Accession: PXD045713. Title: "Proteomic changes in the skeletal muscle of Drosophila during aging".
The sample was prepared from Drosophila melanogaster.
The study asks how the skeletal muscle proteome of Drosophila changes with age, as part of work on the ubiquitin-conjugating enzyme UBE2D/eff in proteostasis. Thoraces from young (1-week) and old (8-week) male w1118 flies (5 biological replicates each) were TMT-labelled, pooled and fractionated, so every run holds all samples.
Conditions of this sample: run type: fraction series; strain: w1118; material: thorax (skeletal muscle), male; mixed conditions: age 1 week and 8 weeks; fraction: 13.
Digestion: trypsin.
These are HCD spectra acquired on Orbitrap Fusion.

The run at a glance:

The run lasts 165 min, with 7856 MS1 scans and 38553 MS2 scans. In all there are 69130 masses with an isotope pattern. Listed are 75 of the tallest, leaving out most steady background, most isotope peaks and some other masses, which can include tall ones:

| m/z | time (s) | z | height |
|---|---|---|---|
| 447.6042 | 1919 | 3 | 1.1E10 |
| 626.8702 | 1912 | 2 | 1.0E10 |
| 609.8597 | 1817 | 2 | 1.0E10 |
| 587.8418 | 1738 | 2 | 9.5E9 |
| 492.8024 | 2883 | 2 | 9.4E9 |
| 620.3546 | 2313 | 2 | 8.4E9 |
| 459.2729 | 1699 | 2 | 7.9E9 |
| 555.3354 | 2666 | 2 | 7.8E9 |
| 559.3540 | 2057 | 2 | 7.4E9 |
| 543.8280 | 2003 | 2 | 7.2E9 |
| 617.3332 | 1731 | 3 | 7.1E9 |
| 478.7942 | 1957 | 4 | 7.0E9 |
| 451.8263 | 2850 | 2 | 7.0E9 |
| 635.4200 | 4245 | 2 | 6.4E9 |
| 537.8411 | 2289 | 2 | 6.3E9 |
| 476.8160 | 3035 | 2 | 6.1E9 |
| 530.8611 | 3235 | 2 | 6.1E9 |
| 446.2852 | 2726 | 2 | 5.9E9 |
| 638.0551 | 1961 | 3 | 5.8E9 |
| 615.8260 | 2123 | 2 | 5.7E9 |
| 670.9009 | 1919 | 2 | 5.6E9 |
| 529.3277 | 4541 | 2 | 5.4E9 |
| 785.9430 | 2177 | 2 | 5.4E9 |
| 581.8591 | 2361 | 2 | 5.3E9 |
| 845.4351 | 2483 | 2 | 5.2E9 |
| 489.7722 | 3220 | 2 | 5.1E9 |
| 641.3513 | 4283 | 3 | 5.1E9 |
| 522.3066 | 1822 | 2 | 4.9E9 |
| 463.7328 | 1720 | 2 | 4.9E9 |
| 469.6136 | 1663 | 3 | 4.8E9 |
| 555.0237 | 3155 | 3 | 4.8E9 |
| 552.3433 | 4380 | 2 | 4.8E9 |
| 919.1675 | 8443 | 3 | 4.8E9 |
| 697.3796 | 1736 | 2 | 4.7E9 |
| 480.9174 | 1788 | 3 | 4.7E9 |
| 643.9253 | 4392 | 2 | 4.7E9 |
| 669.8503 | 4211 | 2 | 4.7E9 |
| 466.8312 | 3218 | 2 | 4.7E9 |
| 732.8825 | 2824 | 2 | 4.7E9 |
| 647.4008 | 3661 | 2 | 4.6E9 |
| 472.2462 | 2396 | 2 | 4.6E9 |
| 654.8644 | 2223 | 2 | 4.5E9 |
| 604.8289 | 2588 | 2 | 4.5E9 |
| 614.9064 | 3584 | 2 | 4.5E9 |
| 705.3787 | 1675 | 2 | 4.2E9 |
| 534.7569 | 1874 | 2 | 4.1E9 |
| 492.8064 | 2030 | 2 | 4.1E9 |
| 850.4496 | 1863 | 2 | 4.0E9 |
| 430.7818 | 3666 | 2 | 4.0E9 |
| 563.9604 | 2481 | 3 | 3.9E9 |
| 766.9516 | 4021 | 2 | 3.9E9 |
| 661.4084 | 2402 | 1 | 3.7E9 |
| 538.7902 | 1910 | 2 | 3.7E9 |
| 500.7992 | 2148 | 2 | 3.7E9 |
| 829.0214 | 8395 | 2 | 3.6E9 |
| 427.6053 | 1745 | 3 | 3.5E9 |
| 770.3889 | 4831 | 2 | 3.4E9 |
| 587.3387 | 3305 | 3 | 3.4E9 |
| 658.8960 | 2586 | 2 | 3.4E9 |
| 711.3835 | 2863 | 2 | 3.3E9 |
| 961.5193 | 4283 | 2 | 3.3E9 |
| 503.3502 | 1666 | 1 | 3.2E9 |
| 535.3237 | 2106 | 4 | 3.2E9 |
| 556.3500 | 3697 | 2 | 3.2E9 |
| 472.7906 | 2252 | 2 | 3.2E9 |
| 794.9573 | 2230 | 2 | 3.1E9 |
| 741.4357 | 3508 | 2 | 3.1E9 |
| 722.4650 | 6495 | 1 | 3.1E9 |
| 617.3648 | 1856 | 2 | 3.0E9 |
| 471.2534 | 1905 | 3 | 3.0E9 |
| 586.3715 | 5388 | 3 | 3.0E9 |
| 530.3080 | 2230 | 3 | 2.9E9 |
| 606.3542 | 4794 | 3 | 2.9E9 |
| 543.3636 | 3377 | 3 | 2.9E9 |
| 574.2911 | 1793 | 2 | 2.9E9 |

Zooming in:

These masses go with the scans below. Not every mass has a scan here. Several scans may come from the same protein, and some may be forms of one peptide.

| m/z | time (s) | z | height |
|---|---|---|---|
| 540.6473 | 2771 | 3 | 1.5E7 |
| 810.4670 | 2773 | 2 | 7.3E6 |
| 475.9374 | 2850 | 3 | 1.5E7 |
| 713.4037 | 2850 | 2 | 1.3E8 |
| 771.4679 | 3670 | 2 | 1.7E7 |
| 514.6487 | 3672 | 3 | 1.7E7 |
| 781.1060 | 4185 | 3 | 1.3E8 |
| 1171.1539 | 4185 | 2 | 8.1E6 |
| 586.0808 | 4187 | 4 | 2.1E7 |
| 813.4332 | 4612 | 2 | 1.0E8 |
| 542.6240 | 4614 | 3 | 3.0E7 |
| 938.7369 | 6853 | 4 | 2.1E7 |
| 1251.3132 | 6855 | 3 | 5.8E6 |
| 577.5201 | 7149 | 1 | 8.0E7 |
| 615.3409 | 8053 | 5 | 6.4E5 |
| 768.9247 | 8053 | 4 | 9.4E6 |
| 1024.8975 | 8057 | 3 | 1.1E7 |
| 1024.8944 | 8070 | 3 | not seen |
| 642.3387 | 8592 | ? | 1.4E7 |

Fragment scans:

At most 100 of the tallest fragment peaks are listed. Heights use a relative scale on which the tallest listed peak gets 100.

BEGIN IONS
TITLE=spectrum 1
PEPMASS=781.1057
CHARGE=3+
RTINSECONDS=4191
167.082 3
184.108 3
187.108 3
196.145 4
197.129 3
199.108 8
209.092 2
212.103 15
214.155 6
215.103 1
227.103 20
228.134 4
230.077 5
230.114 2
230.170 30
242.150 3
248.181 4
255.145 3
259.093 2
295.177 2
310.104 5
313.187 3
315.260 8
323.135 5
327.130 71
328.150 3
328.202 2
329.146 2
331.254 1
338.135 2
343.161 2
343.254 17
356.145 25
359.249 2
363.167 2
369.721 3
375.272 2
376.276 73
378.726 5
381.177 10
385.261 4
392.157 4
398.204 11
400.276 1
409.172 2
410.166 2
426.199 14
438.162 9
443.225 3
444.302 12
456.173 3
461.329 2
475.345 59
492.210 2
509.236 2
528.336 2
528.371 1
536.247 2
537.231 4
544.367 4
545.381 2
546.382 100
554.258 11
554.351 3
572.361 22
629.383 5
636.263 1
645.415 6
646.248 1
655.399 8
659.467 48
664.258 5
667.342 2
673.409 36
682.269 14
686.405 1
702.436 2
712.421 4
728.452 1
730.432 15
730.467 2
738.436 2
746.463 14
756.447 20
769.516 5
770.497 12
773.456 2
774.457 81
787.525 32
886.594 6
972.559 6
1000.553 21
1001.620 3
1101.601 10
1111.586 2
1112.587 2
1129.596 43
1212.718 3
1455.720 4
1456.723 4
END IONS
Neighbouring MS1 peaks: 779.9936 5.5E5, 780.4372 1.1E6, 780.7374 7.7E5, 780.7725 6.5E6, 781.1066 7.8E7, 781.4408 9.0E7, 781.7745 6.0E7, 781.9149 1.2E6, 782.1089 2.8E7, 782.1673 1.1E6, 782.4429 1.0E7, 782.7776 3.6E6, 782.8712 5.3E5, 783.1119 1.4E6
What each peak is:
y1+ +K[TMT6plex]: 376.276
y2+ +V: 475.345
y3+ +A: 546.382
y4+ +I: 659.467
y5+ +Q: 787.525
y6+ +V: 886.594
y7+ +D: 1001.620
y9+ +PN: 1212.718
b1+ +[TMT6plex]-I: 343.254
b2+ +T: 444.302
b3+ +Q: 572.361
b4+ +T: 673.409
b5+ +T: 774.457
b7+ +PE: 1000.553
b8+ +E: 1129.596
b11+ +PND: 1455.720
y1-NH3+: 359.249
y3-H2O+: 528.371
y5-NH3+: 770.497
b3-H2O+: 554.351
b4-H2O+: 655.399
b5-H2O+: 756.447
b8-H2O+: 1111.586
a1+: 315.260
a3+: 544.367
a4+: 645.415
a5+: 746.463
a7+: 972.559
a8+: 1101.601
internal PN-CO: 184.108
internal DV-CO: 187.108
internal TP: 199.108
internal PE-H2O: 209.092
internal PN: 212.103
internal QI-CO: 214.155
internal DV: 215.103
internal PE: 227.103
internal VQ: 228.134
internal ND: 230.077
internal TQ: 230.114
internal QI: 242.150
internal EE: 259.093
internal QIA: 313.187
internal PND: 327.130
internal TPE: 328.150
internal NDV: 329.146
internal PEE-H2O: 338.135
internal DVQ: 343.161
internal PEE: 356.145
internal PNDV: 426.199
internal EPND: 456.173
internal PNDVQ: 554.258
internal PNDVQI: 667.342
internal PEEPND: 682.269
intact tag: 230.170
b8-H2O+ isotope: 1112.587
b11+ isotope: 1456.723
Leading candidate: [TMT6plex]-ITQTTPEEPNDVQIAVK[TMT6plex] [0.99]
Protein: Titin (sls, Q9I7U4)

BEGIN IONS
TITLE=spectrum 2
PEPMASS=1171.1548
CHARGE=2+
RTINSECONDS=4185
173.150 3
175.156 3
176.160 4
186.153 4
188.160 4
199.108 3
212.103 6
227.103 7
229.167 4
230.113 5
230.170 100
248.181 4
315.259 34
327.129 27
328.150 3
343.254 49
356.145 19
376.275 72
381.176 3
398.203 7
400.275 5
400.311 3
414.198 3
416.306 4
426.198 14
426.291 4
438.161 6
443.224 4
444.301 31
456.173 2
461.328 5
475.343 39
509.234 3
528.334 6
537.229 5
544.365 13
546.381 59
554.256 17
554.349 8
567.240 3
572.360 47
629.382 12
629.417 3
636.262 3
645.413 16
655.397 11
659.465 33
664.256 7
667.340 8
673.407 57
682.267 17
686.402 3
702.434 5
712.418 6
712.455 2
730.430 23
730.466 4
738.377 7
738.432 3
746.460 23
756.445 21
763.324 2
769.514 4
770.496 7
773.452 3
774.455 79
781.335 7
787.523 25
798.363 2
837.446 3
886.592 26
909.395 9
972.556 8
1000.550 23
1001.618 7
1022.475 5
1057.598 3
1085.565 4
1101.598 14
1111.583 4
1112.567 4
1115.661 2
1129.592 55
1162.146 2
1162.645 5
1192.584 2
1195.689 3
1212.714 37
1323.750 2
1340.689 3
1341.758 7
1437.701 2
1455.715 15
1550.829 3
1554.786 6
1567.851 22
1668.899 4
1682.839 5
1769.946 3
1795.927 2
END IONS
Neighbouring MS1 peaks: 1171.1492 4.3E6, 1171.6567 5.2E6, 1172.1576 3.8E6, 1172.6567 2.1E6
Same neutral mass as scan 1, in a different charge state and at about the same time. The peaks in common include that scan's y1+, y2+, y3+, y4+, y5+, y6+, y7+ and y9+.
What each peak is:
y1+ +K[TMT6plex]: 376.275
y2+ +V: 475.343
y3+ +A: 546.381
y4+ +I: 659.465
y5+ +Q: 787.523
y6+ +V: 886.592
y7+ +D: 1001.618
y8+ +N: 1115.661
y9+ +P: 1212.714
y10+ +E: 1341.758
y12+ +PE: 1567.851
y13+ +T: 1668.899
y14+ +T: 1769.946
b1+ +[TMT6plex]-I: 343.254
b2+ +T: 444.301
b3+ +Q: 572.360
b4+ +T: 673.407
b5+ +T: 774.455
b7+ +PE: 1000.550
b8+ +E: 1129.592
b10+ +PN: 1340.689
b11+ +D: 1455.715
b12+ +V: 1554.786
b13+ +Q: 1682.839
b14+ +I: 1795.927
y5-NH3+: 770.496
y9-NH3+: 1195.689
y10-H2O+: 1323.750
y12-NH3+: 1550.829
b2-H2O+: 426.291
b3-H2O+: 554.349
b4-H2O+: 655.397
b5-H2O+: 756.445
b8-H2O+: 1111.583
b8-NH3+: 1112.567
b11-H2O+: 1437.701
a1+: 315.259
a2+: 416.306
a3+: 544.365
a4+: 645.413
a5+: 746.460
a7+: 972.556
a8+: 1101.598
prec-H2O++: 1162.146
prec-NH3++: 1162.645
internal TP: 199.108
internal PN: 212.103
internal PE: 227.103
internal TQ: 230.113
internal PND: 327.129
internal TPE: 328.150
internal PEE: 356.145
internal PNDV: 426.198
internal EPND: 456.173
internal PNDVQ: 554.256
internal PEEPN: 567.240
internal PNDVQI: 667.340
internal PEEPND: 682.267
intact tag: 230.170
Leading candidate: [TMT6plex]-ITQTTPEEPNDVQIAVK[TMT6plex] [0.99]
Protein: Titin (sls, Q9I7U4)

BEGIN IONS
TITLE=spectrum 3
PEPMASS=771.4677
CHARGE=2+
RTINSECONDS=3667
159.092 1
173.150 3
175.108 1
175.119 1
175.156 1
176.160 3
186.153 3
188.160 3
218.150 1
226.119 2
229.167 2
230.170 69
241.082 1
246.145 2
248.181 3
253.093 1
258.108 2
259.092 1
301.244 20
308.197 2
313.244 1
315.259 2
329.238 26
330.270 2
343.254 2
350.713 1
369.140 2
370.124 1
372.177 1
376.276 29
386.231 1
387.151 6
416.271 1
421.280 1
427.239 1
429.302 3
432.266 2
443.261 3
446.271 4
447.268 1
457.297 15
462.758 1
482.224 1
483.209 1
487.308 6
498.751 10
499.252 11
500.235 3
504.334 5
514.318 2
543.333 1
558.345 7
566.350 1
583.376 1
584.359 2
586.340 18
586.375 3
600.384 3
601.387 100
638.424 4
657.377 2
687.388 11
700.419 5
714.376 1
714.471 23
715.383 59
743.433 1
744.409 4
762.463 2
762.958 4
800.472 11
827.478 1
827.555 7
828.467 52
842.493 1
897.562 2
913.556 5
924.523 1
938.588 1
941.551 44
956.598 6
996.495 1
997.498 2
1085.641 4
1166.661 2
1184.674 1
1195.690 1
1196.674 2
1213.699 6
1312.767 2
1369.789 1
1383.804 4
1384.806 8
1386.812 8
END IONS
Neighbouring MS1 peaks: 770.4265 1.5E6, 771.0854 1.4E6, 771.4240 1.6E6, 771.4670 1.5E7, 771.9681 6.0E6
What each peak is:
y1+ +K[TMT6plex]: 376.276
y2+ +Q: 504.334
y3+ +P: 601.387
y4+ +L: 714.471
y5+ +I: 827.555
y6+ +E: 956.598
y7+ +E: 1085.641
y8+ +Q: 1213.699
b1+ +[TMT6plex]-V: 329.238
b2+ +Q: 457.297
b3+ +E: 586.340
b4+ +E: 715.383
b5+ +I: 828.467
b6+ +L: 941.551
b8+ +PQ: 1166.661
y2-NH3+: 487.308
y3-H2O+: 583.376
y3-NH3+: 584.359
y6-H2O+: 938.588
y8-H2O+: 1195.690
y8-NH3+: 1196.674
b6-NH3+: 924.523
a1+: 301.244
a2+: 429.302
a3+: 558.345
a4+: 687.388
a5+: 800.472
a6+: 913.556
prec-H2O++: 762.463
prec-NH3++: 762.958
internal PQ: 226.119
internal EE-H2O: 241.082
internal QE: 258.108
internal EE: 259.092
internal QEE-H2O: 369.140
internal EEI: 372.177
internal QEE: 387.151
internal QEEI: 500.235
intact tag: 230.170
Leading candidate: [TMT6plex]-VQEEILPQK[TMT6plex] [0.99]
Protein: Titin (sls, Q9I7U4)

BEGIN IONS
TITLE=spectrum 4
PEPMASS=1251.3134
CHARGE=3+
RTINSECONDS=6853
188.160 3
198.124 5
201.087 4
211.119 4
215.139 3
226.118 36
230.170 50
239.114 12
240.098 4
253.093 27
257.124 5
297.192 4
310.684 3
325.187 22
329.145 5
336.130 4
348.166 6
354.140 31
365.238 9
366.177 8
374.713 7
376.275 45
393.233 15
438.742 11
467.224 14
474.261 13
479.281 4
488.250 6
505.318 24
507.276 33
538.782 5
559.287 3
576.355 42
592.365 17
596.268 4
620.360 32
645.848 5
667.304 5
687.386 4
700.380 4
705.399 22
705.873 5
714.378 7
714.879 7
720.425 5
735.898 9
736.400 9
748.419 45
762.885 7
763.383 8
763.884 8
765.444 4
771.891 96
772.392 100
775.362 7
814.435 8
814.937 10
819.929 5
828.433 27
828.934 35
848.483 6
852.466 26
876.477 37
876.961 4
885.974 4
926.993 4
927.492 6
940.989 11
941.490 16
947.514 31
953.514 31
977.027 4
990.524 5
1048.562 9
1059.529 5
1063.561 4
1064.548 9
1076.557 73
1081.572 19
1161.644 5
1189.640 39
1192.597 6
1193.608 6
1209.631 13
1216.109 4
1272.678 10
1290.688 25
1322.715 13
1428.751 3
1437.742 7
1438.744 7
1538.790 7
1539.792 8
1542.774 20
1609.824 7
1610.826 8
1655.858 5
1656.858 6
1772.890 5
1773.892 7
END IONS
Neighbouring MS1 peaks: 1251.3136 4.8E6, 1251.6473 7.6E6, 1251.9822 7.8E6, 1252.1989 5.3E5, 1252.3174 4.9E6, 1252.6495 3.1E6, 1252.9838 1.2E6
What each peak is:
y1+ +K[TMT6plex]: 376.275
y2+ +E: 505.318
y3+ +A: 576.355
y4+ +E: 705.399
y5+ +F: 852.466
y6+ +T: 953.514
y7+ +Q: 1081.572
y8+ +Q: 1209.631
y9+ +L: 1322.715
y10+ +D: 1437.742
y11+ +T: 1538.790
y12+ +A: 1609.824
y13+ +Y: 1772.890
b1+ +[TMT6plex]-Y: 393.233
b2+ +N: 507.276
b3+ +I: 620.360
b4+ +Q: 748.419
b5+ +Q: 876.477
b6+ +A: 947.514
b7+ +E: 1076.557
b8+ +I: 1189.640
b9+ +T: 1290.688
b10++ +H: 714.378
b11+ +D: 1542.774
b11++: 771.891
b12+ +L: 1655.858
b12++: 828.433
b13++ +P: 876.961
b14++ +Q: 940.989
b15++ +V: 990.524
y4-H2O+: 687.386
y7-H2O+: 1063.561
y7-NH3+: 1064.548
y8-NH3+: 1192.597
b7-NH3+: 1059.529
b9-H2O+: 1272.678
b11-H2O++: 762.885
b11-NH3++: 763.383
a1+: 365.238
a2+: 479.281
a3+: 592.365
a4+: 720.425
a5+: 848.483
a7+: 1048.562
a8+: 1161.644
internal PQ-CO: 198.124
internal AE: 201.087
internal TH-CO: 211.119
internal IT: 215.139
internal PQ: 226.118
internal TH: 239.114
internal HD: 253.093
internal QQ: 257.124
internal PQV: 325.187
internal QAE: 329.145
internal THD-H2O: 336.130
internal THD: 354.140
internal HDL: 366.177
internal ITHD: 467.224
internal PQVY: 488.250
internal PQVYA: 559.287
intact tag: 230.170
b10++ isotope: 714.879
b11-NH3++ isotope: 763.884
b11++ isotope: 772.392
b12++ isotope: 828.934
b14++ isotope: 941.490
y8-NH3+ isotope: 1193.608
y10+ isotope: 1438.744
y11+ isotope: 1539.792
y12+ isotope: 1610.826
b12+ isotope: 1656.858
y13+ isotope: 1773.892
Leading candidate: [TMT6plex]-YNIQQAEITHDLPQVYATDLQQTFEAEK[TMT6plex] [0.99]
Protein: Titin (sls, Q9I7U4)

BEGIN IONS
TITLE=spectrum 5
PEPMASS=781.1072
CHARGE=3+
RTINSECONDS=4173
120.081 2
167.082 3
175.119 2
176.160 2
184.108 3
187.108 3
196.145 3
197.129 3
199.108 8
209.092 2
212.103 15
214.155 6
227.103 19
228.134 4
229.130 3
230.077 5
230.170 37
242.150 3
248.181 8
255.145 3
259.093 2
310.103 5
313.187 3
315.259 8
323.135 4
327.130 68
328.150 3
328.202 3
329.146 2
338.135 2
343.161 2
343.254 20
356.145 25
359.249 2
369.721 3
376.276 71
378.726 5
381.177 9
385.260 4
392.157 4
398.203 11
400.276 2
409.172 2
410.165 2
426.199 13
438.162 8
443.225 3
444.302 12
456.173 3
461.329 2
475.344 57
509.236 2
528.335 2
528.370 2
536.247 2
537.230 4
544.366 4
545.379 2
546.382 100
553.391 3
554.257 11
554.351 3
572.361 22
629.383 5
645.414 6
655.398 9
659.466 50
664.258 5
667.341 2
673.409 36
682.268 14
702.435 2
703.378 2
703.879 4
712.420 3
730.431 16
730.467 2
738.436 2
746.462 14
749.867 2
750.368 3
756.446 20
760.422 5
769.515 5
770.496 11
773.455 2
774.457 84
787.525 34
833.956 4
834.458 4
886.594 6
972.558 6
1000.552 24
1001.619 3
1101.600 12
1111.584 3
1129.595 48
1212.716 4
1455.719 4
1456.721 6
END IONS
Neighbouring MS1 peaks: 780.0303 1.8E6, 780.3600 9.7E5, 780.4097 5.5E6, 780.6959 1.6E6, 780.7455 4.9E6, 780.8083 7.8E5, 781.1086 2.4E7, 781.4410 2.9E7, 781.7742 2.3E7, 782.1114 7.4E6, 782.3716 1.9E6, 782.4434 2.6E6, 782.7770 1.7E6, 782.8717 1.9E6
The same precursor as scan 1 and at about the same time. Recurring here: scan 1's y1+, y2+, y3+, y4+, y5+, y6+, y7+ and y9+.
What each peak is:
y1+ +K[TMT6plex]: 376.276
y2+ +V: 475.344
y3+ +A: 546.382
y4+ +I: 659.466
y5+ +Q: 787.525
y6+ +V: 886.594
y7+ +D: 1001.619
y9+ +PN: 1212.716
b1+ +[TMT6plex]-I: 343.254
b2+ +T: 444.302
b3+ +Q: 572.361
b4+ +T: 673.409
b5+ +T: 774.457
b7+ +PE: 1000.552
b8+ +E: 1129.595
b11+ +PND: 1455.719
y1-NH3+: 359.249
y3-H2O+: 528.370
y5-NH3+: 770.496
b3-H2O+: 554.351
b4-H2O+: 655.398
b5-H2O+: 756.446
b8-H2O+: 1111.584
a1+: 315.259
a3+: 544.366
a4+: 645.414
a5+: 746.462
a7+: 972.558
a8+: 1101.600
internal PN-CO: 184.108
internal TP: 199.108
internal PE-H2O: 209.092
internal PN: 212.103
internal QI-CO: 214.155
internal PE: 227.103
internal VQ: 228.134
internal ND: 230.077
internal QI: 242.150
internal EE: 259.093
internal QIA: 313.187
internal PND: 327.130
internal TPE: 328.150
internal NDV: 329.146
internal PEE-H2O: 338.135
internal DVQ: 343.161
internal PEE: 356.145
internal PNDV: 426.199
internal EPND: 456.173
internal PNDVQ: 554.257
internal PNDVQI: 667.341
internal PEEPND: 682.268
intact tag: 230.170
b11+ isotope: 1456.721
Leading candidate: [TMT6plex]-ITQTTPEEPNDVQIAVK[TMT6plex] [0.99]
Protein: Titin (sls, Q9I7U4)

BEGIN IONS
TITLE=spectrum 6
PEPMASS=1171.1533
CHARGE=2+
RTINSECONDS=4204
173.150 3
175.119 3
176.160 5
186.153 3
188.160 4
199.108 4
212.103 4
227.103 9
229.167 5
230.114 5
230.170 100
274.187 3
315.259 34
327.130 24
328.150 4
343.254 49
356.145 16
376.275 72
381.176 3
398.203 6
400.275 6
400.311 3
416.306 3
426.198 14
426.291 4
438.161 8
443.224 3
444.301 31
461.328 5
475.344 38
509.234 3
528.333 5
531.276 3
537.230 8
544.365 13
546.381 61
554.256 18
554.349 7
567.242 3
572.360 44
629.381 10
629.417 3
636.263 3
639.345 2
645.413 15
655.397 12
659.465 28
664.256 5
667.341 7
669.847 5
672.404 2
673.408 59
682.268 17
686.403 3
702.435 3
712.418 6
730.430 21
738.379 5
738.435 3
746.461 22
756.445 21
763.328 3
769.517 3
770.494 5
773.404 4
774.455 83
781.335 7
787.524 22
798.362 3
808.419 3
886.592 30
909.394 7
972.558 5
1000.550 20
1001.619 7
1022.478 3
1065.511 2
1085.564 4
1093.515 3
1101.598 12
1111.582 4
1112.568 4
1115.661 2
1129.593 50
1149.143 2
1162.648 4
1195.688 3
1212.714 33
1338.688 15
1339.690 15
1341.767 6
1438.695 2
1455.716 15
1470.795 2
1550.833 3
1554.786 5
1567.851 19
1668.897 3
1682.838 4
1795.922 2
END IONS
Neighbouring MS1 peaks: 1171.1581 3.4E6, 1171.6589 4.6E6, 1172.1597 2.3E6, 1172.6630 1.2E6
Same precursor as scan 2 and at about the same time. Recurring here: scan 2's y5+, y6+, y7+, y8+, y9+, y10+, y12+ and y13+.
What each peak is:
y1+ +K[TMT6plex]: 376.275
y2+ +V: 475.344
y3+ +A: 546.381
y4+ +I: 659.465
y5+ +Q: 787.524
y6+ +V: 886.592
y7+ +D: 1001.619
y8+ +N: 1115.661
y9+ +P: 1212.714
y10+ +E: 1341.767
y11+ +E: 1470.795
y12+ +P: 1567.851
y13+ +T: 1668.897
b1+ +[TMT6plex]-I: 343.254
b2+ +T: 444.301
b3+ +Q: 572.360
b4+ +T: 673.408
b5+ +T: 774.455
b7+ +PE: 1000.550
b8+ +E: 1129.593
b11+ +PND: 1455.716
b12+ +V: 1554.786
b13+ +Q: 1682.838
b14+ +I: 1795.922
y5-NH3+: 770.494
y9-NH3+: 1195.688
y12-NH3+: 1550.833
b2-H2O+: 426.291
b3-H2O+: 554.349
b4-H2O+: 655.397
b5-H2O+: 756.445
b8-H2O+: 1111.582
b8-NH3+: 1112.568
b11-NH3+: 1438.695
a1+: 315.259
a2+: 416.306
a3+: 544.365
a4+: 645.413
a5+: 746.461
a7+: 972.558
a8+: 1101.598
prec-NH3++: 1162.648
internal TP: 199.108
internal PN: 212.103
internal PE: 227.103
internal TQ: 230.114
internal PND: 327.130
internal TPE: 328.150
internal PEE: 356.145
internal PNDV: 426.198
internal PNDVQ: 554.256
internal PEEPN: 567.242
internal PNDVQI: 667.341
internal PEEPND: 682.268
intact tag: 230.170
Leading candidate: [TMT6plex]-ITQTTPEEPNDVQIAVK[TMT6plex] [0.99]
Protein: Titin (sls, Q9I7U4)

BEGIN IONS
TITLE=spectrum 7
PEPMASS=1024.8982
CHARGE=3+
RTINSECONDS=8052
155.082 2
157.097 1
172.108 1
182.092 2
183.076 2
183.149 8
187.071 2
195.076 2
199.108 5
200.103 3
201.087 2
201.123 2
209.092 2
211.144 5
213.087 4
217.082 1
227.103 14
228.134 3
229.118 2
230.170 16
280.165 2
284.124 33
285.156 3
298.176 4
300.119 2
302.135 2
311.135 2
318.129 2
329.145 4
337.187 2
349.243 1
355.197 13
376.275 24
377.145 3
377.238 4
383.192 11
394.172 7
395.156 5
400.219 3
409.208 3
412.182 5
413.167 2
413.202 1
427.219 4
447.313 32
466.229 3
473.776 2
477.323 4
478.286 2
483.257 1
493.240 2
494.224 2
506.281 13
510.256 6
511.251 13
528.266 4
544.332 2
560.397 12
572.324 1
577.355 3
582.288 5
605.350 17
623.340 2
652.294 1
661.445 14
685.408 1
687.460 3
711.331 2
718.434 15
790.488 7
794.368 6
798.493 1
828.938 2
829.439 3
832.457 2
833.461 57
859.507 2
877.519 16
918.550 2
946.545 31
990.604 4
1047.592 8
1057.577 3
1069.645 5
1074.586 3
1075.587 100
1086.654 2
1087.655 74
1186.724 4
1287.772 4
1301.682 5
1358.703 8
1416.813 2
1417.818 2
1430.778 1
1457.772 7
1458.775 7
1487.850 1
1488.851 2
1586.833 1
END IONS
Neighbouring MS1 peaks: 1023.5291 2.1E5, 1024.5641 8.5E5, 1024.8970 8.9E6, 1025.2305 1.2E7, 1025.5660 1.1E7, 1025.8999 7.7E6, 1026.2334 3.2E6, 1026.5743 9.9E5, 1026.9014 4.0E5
What each peak is:
y1+ +K[TMT6plex]: 376.275
y2+ +A: 447.313
y3+ +I: 560.397
y4+ +T: 661.445
y5+ +E: 790.488
y6+ +S: 877.519
y7+ +L: 990.604
y8+ +P: 1087.655
y8++: 544.332
y9+ +V: 1186.724
y10+ +T: 1287.772
y11+ +E: 1416.813
y12+ +A: 1487.850
b1+ +[TMT6plex]-F: 377.238
b2+ +E: 506.281
b3+ +V: 605.350
b4+ +L: 718.434
b5+ +D: 833.461
b6+ +L: 946.545
b7+ +E: 1075.587
b9+ +PE: 1301.682
b10+ +G: 1358.703
b11+ +V: 1457.772
y6-H2O+: 859.507
y8-H2O+: 1069.645
b7-H2O+: 1057.577
a1+: 349.243
a2+: 478.286
a3+: 577.355
a6+: 918.550
a7+: 1047.592
internal GV: 157.097
internal QA-CO: 172.108
internal AE-H2O: 183.076
internal PL-CO: 183.149
internal EG: 187.071
internal EP-CO: 199.108
internal QA: 200.103
internal AE: 201.087
internal TV: 201.123
internal EP-H2O: 209.092
internal PL: 211.144
internal SE: 217.082
internal EP: 227.103
internal VQ: 228.134
internal EV: 229.118
internal TVP-H2O: 280.165
internal PEG: 284.124
internal GVQ: 285.156
internal TVP: 298.176
internal SET-H2O: 300.119
internal AET: 302.135
internal QAE-H2O: 311.135
internal SET: 318.129
internal QAE: 329.145
internal PEGV: 383.192
internal EPEG: 413.167
internal ETVP: 427.219
internal PEGVQ: 511.251
internal PLSET: 528.266
internal PEGVQA: 582.288
intact tag: 230.170
y11+ isotope: 1417.818
b11+ isotope: 1458.775
y12+ isotope: 1488.851
Leading candidate: [TMT6plex]-FEVLDLEPEGVQAETVPLSETIAK[TMT6plex] [0.99]
Protein: Titin (sls, Q9I7U4)

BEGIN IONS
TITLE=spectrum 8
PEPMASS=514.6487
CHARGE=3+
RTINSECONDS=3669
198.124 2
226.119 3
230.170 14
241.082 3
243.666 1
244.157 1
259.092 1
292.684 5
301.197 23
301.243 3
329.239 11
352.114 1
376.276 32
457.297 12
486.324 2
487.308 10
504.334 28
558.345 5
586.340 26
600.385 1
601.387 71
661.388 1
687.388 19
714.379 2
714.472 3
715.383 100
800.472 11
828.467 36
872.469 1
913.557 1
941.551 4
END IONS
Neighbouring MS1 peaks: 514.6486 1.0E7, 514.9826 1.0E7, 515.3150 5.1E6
Same neutral mass as scan 3, in a different charge state and at about the same time. The peaks in common include that scan's b3+, b4+, b5+, b6+, y1+, y2+, y3+ and y4+.
What each peak is:
y1+ +K[TMT6plex]: 376.276
y2+ +Q: 504.334
y3+ +P: 601.387
y3++: 301.197
y4+ +L: 714.472
b1+ +[TMT6plex]-V: 329.239
b2+ +Q: 457.297
b3+ +E: 586.340
b4+ +E: 715.383
b5+ +I: 828.467
b6+ +L: 941.551
y2-H2O+: 486.324
y2-NH3+: 487.308
y2-NH3++: 244.157
y3-NH3++: 292.684
a1+: 301.243
a3+: 558.345
a4+: 687.388
a5+: 800.472
a6+: 913.557
internal PQ-CO: 198.124
internal PQ: 226.119
internal EE-H2O: 241.082
internal EE: 259.092
intact tag: 230.170
Leading candidate: [TMT6plex]-VQEEILPQK[TMT6plex] [0.99]
Protein: Titin (sls, Q9I7U4)

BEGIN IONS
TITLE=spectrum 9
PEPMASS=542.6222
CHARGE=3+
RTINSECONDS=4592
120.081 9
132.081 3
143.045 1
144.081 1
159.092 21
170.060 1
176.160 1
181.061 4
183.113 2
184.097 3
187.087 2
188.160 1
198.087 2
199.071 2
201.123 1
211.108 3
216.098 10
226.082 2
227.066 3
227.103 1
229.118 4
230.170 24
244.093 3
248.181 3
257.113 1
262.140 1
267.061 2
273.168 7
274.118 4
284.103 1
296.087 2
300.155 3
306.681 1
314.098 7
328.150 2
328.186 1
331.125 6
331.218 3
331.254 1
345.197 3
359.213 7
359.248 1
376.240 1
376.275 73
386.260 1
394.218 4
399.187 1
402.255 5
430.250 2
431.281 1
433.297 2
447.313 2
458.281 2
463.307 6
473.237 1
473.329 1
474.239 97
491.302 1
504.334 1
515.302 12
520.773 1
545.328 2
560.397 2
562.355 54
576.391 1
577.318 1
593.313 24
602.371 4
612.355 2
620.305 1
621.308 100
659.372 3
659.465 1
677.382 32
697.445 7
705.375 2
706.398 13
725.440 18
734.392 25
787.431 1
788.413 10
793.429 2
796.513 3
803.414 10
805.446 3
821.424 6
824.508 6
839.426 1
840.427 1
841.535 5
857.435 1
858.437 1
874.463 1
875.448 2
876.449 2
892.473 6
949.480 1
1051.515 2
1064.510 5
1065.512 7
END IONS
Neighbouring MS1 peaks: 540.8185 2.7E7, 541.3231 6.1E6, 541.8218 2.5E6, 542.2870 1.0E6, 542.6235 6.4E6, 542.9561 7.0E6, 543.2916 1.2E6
What each peak is:
y1+ +K[TMT6plex]: 376.275
y2+ +W: 562.355
y3+ +D: 677.382
y4+ +Q: 805.446
y5+ +S: 892.473
b1+ +[TMT6plex]-E: 359.213
b2+ +D: 474.239
b3+ +F: 621.308
b4+ +I: 734.392
b5+ +S: 821.424
b6+ +Q: 949.480
b7+ +D: 1064.510
y1-NH3+: 359.248
y2-NH3+: 545.328
y2-NH3++: 273.168
y3-H2O+: 659.372
y4-H2O+: 787.431
y4-NH3+: 788.413
y4-H2O++: 394.218
y5-H2O+: 874.463
y5-NH3+: 875.448
b5-H2O+: 803.414
a1+: 331.218
a3+: 593.313
a4+: 706.398
a5+: 793.429
internal IS-H2O: 183.113
internal SQ-H2O: 198.087
internal IS: 201.123
internal SQ: 216.098
internal QD: 244.093
internal SQD: 331.125
imm F: 120.081
imm W: 159.092
intact tag: 230.170
y5-NH3+ isotope: 876.449
Leading candidate: [TMT6plex]-EDFISQDWK[TMT6plex] [0.99]
Protein: Titin (sls, Q9I7U4)

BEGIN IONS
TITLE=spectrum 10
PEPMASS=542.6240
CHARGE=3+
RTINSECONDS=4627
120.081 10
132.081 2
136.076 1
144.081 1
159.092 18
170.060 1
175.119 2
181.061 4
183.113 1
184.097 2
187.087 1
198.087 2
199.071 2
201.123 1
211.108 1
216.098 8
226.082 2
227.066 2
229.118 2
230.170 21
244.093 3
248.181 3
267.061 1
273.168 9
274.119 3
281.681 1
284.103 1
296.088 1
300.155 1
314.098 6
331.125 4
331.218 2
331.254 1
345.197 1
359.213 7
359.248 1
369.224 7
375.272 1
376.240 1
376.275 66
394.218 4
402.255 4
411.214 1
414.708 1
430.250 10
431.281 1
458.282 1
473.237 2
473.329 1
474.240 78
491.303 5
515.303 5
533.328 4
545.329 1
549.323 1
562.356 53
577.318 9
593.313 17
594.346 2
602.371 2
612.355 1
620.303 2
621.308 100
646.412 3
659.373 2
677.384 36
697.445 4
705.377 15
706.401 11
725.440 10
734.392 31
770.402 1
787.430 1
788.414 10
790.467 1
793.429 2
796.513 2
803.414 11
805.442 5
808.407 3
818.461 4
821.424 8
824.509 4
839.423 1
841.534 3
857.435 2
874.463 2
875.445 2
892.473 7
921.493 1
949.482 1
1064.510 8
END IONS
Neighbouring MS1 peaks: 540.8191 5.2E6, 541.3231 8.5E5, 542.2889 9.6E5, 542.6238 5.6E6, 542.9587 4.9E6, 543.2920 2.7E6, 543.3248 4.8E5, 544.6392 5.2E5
Same precursor as scan 9. Recurring here: that scan's b5+, b6+, b7+, y1+, y2+, y3+, y4+ and y5+.
What each peak is:
y1+ +K[TMT6plex]: 376.275
y2+ +W: 562.356
y2++: 281.681
y3+ +D: 677.384
y4+ +Q: 805.442
y5+ +S: 892.473
b1+ +[TMT6plex]-E: 359.213
b2+ +D: 474.240
b3+ +F: 621.308
b4+ +I: 734.392
b5+ +S: 821.424
b6+ +Q: 949.482
b7+ +D: 1064.510
y1-NH3+: 359.248
y2-NH3+: 545.329
y2-NH3++: 273.168
y3-H2O+: 659.373
y4-H2O+: 787.430
y4-NH3+: 788.414
y4-H2O++: 394.218
y5-H2O+: 874.463
y5-NH3+: 875.445
b5-H2O+: 803.414
a1+: 331.218
a3+: 593.313
a4+: 706.401
a5+: 793.429
a6+: 921.493
internal IS-H2O: 183.113
internal SQ-H2O: 198.087
internal IS: 201.123
internal SQ: 216.098
internal QD: 244.093
internal SQD: 331.125
imm F: 120.081
imm W: 159.092
intact tag: 230.170
Leading candidate: [TMT6plex]-EDFISQDWK[TMT6plex] [0.99]
Protein: Titin (sls, Q9I7U4)

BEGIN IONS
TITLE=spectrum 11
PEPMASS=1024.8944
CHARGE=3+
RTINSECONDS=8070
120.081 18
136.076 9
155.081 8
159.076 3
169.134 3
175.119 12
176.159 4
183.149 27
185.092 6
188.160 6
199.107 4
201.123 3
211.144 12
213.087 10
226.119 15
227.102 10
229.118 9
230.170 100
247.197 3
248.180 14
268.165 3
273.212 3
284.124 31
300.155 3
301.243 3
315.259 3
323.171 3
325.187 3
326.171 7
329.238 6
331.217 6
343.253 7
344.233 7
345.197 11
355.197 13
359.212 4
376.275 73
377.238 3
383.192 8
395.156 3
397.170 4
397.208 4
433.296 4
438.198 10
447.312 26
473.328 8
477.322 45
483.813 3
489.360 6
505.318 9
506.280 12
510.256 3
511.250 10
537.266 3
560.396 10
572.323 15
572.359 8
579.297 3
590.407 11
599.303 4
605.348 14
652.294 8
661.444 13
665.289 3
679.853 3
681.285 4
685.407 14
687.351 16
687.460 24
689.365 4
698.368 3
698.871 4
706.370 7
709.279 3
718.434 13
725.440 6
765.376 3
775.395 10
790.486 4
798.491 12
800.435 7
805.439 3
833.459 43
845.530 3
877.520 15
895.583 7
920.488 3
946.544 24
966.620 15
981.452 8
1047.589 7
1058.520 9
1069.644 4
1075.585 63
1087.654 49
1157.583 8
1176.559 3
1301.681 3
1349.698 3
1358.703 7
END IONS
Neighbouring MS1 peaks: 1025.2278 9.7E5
The same precursor as scan 7 and at about the same time. The peaks in common include scan 7's b10+, y1+, y2+, y3+, y4+, y5+, y6+ and y8+.
What each peak is:
y1+ +K[TMT6plex]: 376.275
y2+ +A: 447.312
y3+ +I: 560.396
y4+ +T: 661.444
y5+ +E: 790.486
y6+ +S: 877.520
y8+ +PL: 1087.654
b1+ +[TMT6plex]-F: 377.238
b2+ +E: 506.280
b3+ +V: 605.348
b4+ +L: 718.434
b5+ +D: 833.459
b6+ +L: 946.544
b7+ +E: 1075.585
b9+ +PE: 1301.681
b10+ +G: 1358.703
y8-H2O+: 1069.644
a7+: 1047.589
internal PEG: 284.124
internal PEGV: 383.192
internal PEGVQ: 511.250
imm F: 120.081
intact tag: 230.170
Leading candidate: [TMT6plex]-FEVLDLEPEGVQAETVPLSETIAK[TMT6plex] [0.99]
Protein: Titin (sls, Q9I7U4)

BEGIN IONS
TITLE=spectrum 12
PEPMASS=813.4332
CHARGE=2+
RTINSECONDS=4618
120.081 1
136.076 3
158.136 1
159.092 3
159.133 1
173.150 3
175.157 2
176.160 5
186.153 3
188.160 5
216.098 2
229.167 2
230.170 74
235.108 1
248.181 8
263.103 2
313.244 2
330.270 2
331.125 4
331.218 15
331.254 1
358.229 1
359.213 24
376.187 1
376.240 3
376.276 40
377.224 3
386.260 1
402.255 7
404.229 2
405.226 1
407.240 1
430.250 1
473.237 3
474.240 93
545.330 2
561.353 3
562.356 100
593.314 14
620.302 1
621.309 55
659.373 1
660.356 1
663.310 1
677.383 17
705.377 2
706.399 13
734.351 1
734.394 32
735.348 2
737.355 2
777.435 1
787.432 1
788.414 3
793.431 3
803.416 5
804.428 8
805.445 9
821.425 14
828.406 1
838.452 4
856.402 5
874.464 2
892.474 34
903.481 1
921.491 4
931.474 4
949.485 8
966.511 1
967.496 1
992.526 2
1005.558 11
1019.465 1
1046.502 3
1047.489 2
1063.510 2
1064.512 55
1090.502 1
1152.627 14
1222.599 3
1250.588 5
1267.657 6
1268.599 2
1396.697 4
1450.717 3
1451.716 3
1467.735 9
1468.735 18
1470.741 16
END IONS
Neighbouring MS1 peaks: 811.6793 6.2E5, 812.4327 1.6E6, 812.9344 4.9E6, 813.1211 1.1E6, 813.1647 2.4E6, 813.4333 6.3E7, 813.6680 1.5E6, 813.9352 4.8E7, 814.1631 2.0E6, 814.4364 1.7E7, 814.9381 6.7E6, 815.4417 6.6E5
The same neutral mass as scan 10, in a different charge state and at about the same time. Recurring here: scan 10's b5+, b6+, b7+, y1+, y2+, y3+, y4+ and y5+.
What each peak is:
y1+ +K[TMT6plex]: 376.276
y2+ +W: 562.356
y3+ +D: 677.383
y4+ +Q: 805.445
y5+ +S: 892.474
y6+ +I: 1005.558
y7+ +F: 1152.627
y8+ +D: 1267.657
b1+ +[TMT6plex]-E: 359.213
b2+ +D: 474.240
b3+ +F: 621.309
b4+ +I: 734.394
b5+ +S: 821.425
b6+ +Q: 949.485
b7+ +D: 1064.512
b8+ +W: 1250.588
y2-NH3+: 545.330
y3-H2O+: 659.373
y3-NH3+: 660.356
y4-H2O+: 787.432
y4-NH3+: 788.414
y5-H2O+: 874.464
b5-H2O+: 803.416
b6-H2O+: 931.474
b7-H2O+: 1046.502
b7-NH3+: 1047.489
a1+: 331.218
a3+: 593.314
a4+: 706.399
a5+: 793.431
a6+: 921.491
a8+: 1222.599
prec-H2O++: 804.428
internal SQ: 216.098
internal DF-CO: 235.108
internal DF: 263.103
internal SQD: 331.125
internal DFI: 376.187
imm F: 120.081
imm W: 159.092
intact tag: 230.170
Leading candidate: [TMT6plex]-EDFISQDWK[TMT6plex] [0.99]
Protein: Titin (sls, Q9I7U4)

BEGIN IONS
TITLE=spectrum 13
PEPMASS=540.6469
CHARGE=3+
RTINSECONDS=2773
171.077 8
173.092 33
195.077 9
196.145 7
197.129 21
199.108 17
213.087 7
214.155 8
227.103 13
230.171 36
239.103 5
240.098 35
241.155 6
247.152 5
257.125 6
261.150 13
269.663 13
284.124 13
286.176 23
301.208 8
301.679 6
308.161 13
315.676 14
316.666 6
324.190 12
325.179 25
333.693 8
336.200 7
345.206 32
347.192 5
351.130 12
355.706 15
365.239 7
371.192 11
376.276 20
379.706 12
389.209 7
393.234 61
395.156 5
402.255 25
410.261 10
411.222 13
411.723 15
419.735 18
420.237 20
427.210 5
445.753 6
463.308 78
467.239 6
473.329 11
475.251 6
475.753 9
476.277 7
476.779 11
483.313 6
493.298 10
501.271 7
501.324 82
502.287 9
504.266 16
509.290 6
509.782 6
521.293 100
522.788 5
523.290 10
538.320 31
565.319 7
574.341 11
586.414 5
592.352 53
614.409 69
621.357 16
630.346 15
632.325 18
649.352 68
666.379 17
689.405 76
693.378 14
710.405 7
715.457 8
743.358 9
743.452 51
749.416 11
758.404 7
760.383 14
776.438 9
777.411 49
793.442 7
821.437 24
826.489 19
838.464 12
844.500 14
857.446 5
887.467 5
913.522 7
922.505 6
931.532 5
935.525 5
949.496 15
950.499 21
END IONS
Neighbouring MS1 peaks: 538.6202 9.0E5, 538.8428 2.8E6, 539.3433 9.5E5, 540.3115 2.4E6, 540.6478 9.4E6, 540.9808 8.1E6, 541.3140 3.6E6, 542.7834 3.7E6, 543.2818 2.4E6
What each peak is:
y1+ +K[TMT6plex]: 376.276
y2+ +S: 463.308
y3+ +E: 592.352
y4+ +P: 689.405
y4++: 345.206
y5+ +S: 776.438
b1+ +[TMT6plex]-A: 301.208
b2+ +T: 402.255
b3+ +V: 501.324
b4+ +L: 614.409
b5+ +E: 743.452
b6+ +T: 844.500
b7+ +S: 931.532
y3-H2O+: 574.341
y4-H2O++: 336.200
b3-H2O+: 483.313
b6-H2O+: 826.489
b7-H2O+: 913.522
a3+: 473.329
a4+: 586.414
a5+: 715.457
intact tag: 230.171
Leading candidate: [TMT6plex]-ATVLETSPESK[TMT6plex] [0.99]
Protein: Titin (sls, Q9I7U4)

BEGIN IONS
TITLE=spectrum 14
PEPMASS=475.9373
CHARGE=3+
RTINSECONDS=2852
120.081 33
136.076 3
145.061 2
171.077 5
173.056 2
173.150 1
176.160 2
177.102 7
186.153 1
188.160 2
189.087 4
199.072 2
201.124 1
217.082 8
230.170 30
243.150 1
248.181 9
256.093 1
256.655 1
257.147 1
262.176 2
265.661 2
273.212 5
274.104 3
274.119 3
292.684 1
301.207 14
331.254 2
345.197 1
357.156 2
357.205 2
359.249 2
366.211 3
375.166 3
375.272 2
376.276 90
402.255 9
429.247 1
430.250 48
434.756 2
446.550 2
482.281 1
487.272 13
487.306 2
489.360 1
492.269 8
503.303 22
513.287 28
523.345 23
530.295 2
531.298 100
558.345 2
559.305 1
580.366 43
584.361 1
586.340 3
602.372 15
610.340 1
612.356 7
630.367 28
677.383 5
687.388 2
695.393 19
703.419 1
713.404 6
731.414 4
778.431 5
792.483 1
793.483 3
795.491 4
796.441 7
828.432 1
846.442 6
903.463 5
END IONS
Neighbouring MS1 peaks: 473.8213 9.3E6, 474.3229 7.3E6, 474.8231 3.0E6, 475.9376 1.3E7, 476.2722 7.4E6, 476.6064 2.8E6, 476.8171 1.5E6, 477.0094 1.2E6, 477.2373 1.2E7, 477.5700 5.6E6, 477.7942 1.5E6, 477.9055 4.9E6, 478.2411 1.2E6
What each peak is:
y1+ +K[TMT6plex]: 376.276
y2+ +F: 523.345
y2++: 262.176
y3+ +G: 580.366
y4+ +D: 695.393
y5+ +T: 796.441
b1+ +[TMT6plex]-A: 301.207
b2+ +E: 430.250
b3+ +T: 531.298
b4+ +V: 630.367
b5+ +T: 731.414
b6+ +D: 846.442
b7+ +G: 903.463
y1-NH3+: 359.249
y4-H2O+: 677.383
y5-H2O+: 778.431
b3-H2O+: 513.287
b4-H2O+: 612.356
b5-H2O+: 713.404
b6-H2O+: 828.432
a1+: 273.212
a2+: 402.255
a3+: 503.303
a4+: 602.372
a5+: 703.419
internal DG-CO: 145.061
internal DG: 173.056
internal TD-CO: 189.087
internal TD-H2O: 199.072
internal TV: 201.124
internal TD: 217.082
internal TDG-H2O: 256.093
internal TDG: 274.104
imm F: 120.081
intact tag: 230.170
Leading candidate: [TMT6plex]-AETVTDGFK[TMT6plex] [0.99]
Protein: Titin (sls, Q9I7U4)

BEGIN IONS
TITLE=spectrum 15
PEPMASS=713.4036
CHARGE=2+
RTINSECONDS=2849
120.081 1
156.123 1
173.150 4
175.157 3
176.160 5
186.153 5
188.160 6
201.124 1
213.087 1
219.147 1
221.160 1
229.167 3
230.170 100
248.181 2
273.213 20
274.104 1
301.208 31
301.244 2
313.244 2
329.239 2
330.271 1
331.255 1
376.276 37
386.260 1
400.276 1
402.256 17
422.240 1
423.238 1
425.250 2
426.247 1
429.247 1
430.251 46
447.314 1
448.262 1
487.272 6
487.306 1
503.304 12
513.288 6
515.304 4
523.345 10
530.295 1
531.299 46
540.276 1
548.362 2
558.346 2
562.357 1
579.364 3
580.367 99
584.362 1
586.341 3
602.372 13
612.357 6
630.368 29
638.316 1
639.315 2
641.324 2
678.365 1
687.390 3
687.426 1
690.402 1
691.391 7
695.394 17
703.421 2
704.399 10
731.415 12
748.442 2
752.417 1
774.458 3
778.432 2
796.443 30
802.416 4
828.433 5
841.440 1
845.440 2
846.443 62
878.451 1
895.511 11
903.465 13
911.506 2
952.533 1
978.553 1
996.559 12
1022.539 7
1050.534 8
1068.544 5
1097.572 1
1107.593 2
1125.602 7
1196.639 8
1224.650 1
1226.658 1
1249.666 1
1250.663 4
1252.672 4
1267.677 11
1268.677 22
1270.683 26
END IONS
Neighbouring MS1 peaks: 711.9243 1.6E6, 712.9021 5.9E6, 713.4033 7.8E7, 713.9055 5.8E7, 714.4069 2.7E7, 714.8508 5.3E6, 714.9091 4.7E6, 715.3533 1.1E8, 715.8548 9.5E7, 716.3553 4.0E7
Same neutral mass as scan 14, at another charge and at about the same time. Shared peaks include scan 14's b5+, b6+, b7+, y1+, y2+, y3+, y4+ and y5+.
What each peak is:
y1+ +K[TMT6plex]: 376.276
y2+ +F: 523.345
y3+ +G: 580.367
y4+ +D: 695.394
y5+ +T: 796.443
y6+ +V: 895.511
y6++: 448.262
y7+ +T: 996.559
y8+ +E: 1125.602
b1+ +[TMT6plex]-A: 301.208
b2+ +E: 430.251
b3+ +T: 531.299
b4+ +V: 630.368
b5+ +T: 731.415
b6+ +D: 846.443
b7+ +G: 903.465
b8+ +F: 1050.534
y3-H2O+: 562.357
y4-NH3+: 678.365
y5-H2O+: 778.432
y7-H2O+: 978.553
y8-H2O+: 1107.593
b3-H2O+: 513.288
b4-H2O+: 612.357
b6-H2O+: 828.433
a1+: 273.213
a2+: 402.256
a3+: 503.304
a4+: 602.372
a5+: 703.421
a8+: 1022.539
prec-H2O++: 704.399
internal TV: 201.124
internal TDG: 274.104
imm F: 120.081
intact tag: 230.170
Leading candidate: [TMT6plex]-AETVTDGFK[TMT6plex] [0.99]
Protein: Titin (sls, Q9I7U4)

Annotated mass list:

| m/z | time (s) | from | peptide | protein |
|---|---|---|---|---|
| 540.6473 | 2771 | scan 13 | [TMT6plex]-ATVLETSPESK[TMT6plex] | sls |
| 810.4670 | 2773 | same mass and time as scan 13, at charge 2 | [TMT6plex]-ATVLETSPESK[TMT6plex] | sls |
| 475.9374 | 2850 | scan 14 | [TMT6plex]-AETVTDGFK[TMT6plex] | sls |
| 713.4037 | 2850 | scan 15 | [TMT6plex]-AETVTDGFK[TMT6plex] | sls |
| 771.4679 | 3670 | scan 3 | [TMT6plex]-VQEEILPQK[TMT6plex] | sls |
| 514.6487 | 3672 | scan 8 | [TMT6plex]-VQEEILPQK[TMT6plex] | sls |
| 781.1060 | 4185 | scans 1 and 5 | [TMT6plex]-ITQTTPEEPNDVQIAVK[TMT6plex] | sls |
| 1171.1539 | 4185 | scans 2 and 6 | [TMT6plex]-ITQTTPEEPNDVQIAVK[TMT6plex] | sls |
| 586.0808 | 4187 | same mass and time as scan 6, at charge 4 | [TMT6plex]-ITQTTPEEPNDVQIAVK[TMT6plex] | sls |
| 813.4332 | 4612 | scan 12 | [TMT6plex]-EDFISQDWK[TMT6plex] | sls |
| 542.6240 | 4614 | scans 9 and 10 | [TMT6plex]-EDFISQDWK[TMT6plex] | sls |
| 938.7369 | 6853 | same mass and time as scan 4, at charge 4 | [TMT6plex]-YNIQQAEITHDLPQVYATDLQQTFEAEK[TMT6plex] | sls |
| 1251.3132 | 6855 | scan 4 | [TMT6plex]-YNIQQAEITHDLPQVYATDLQQTFEAEK[TMT6plex] | sls |
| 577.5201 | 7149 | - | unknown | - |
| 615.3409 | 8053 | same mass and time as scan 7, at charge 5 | [TMT6plex]-FEVLDLEPEGVQAETVPLSETIAK[TMT6plex] | sls |
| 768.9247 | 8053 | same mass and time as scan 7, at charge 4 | [TMT6plex]-FEVLDLEPEGVQAETVPLSETIAK[TMT6plex] | sls |
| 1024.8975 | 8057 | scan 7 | [TMT6plex]-FEVLDLEPEGVQAETVPLSETIAK[TMT6plex] | sls |
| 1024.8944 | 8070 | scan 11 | [TMT6plex]-FEVLDLEPEGVQAETVPLSETIAK[TMT6plex] | sls |
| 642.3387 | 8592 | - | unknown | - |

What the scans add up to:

- Scans 1, 2, 3, 4, 5, 6, 7, 8, 9, 10, 11, 12, 13, 14 and 15: 7 peptides of Titin (sls, Q9I7U4). These scans cover residues 7559-7567, 7720-7728, 8322-8330, 8810-8837, 12208-12231, 12885-12895 and 15355-15371 of its 18141 residues.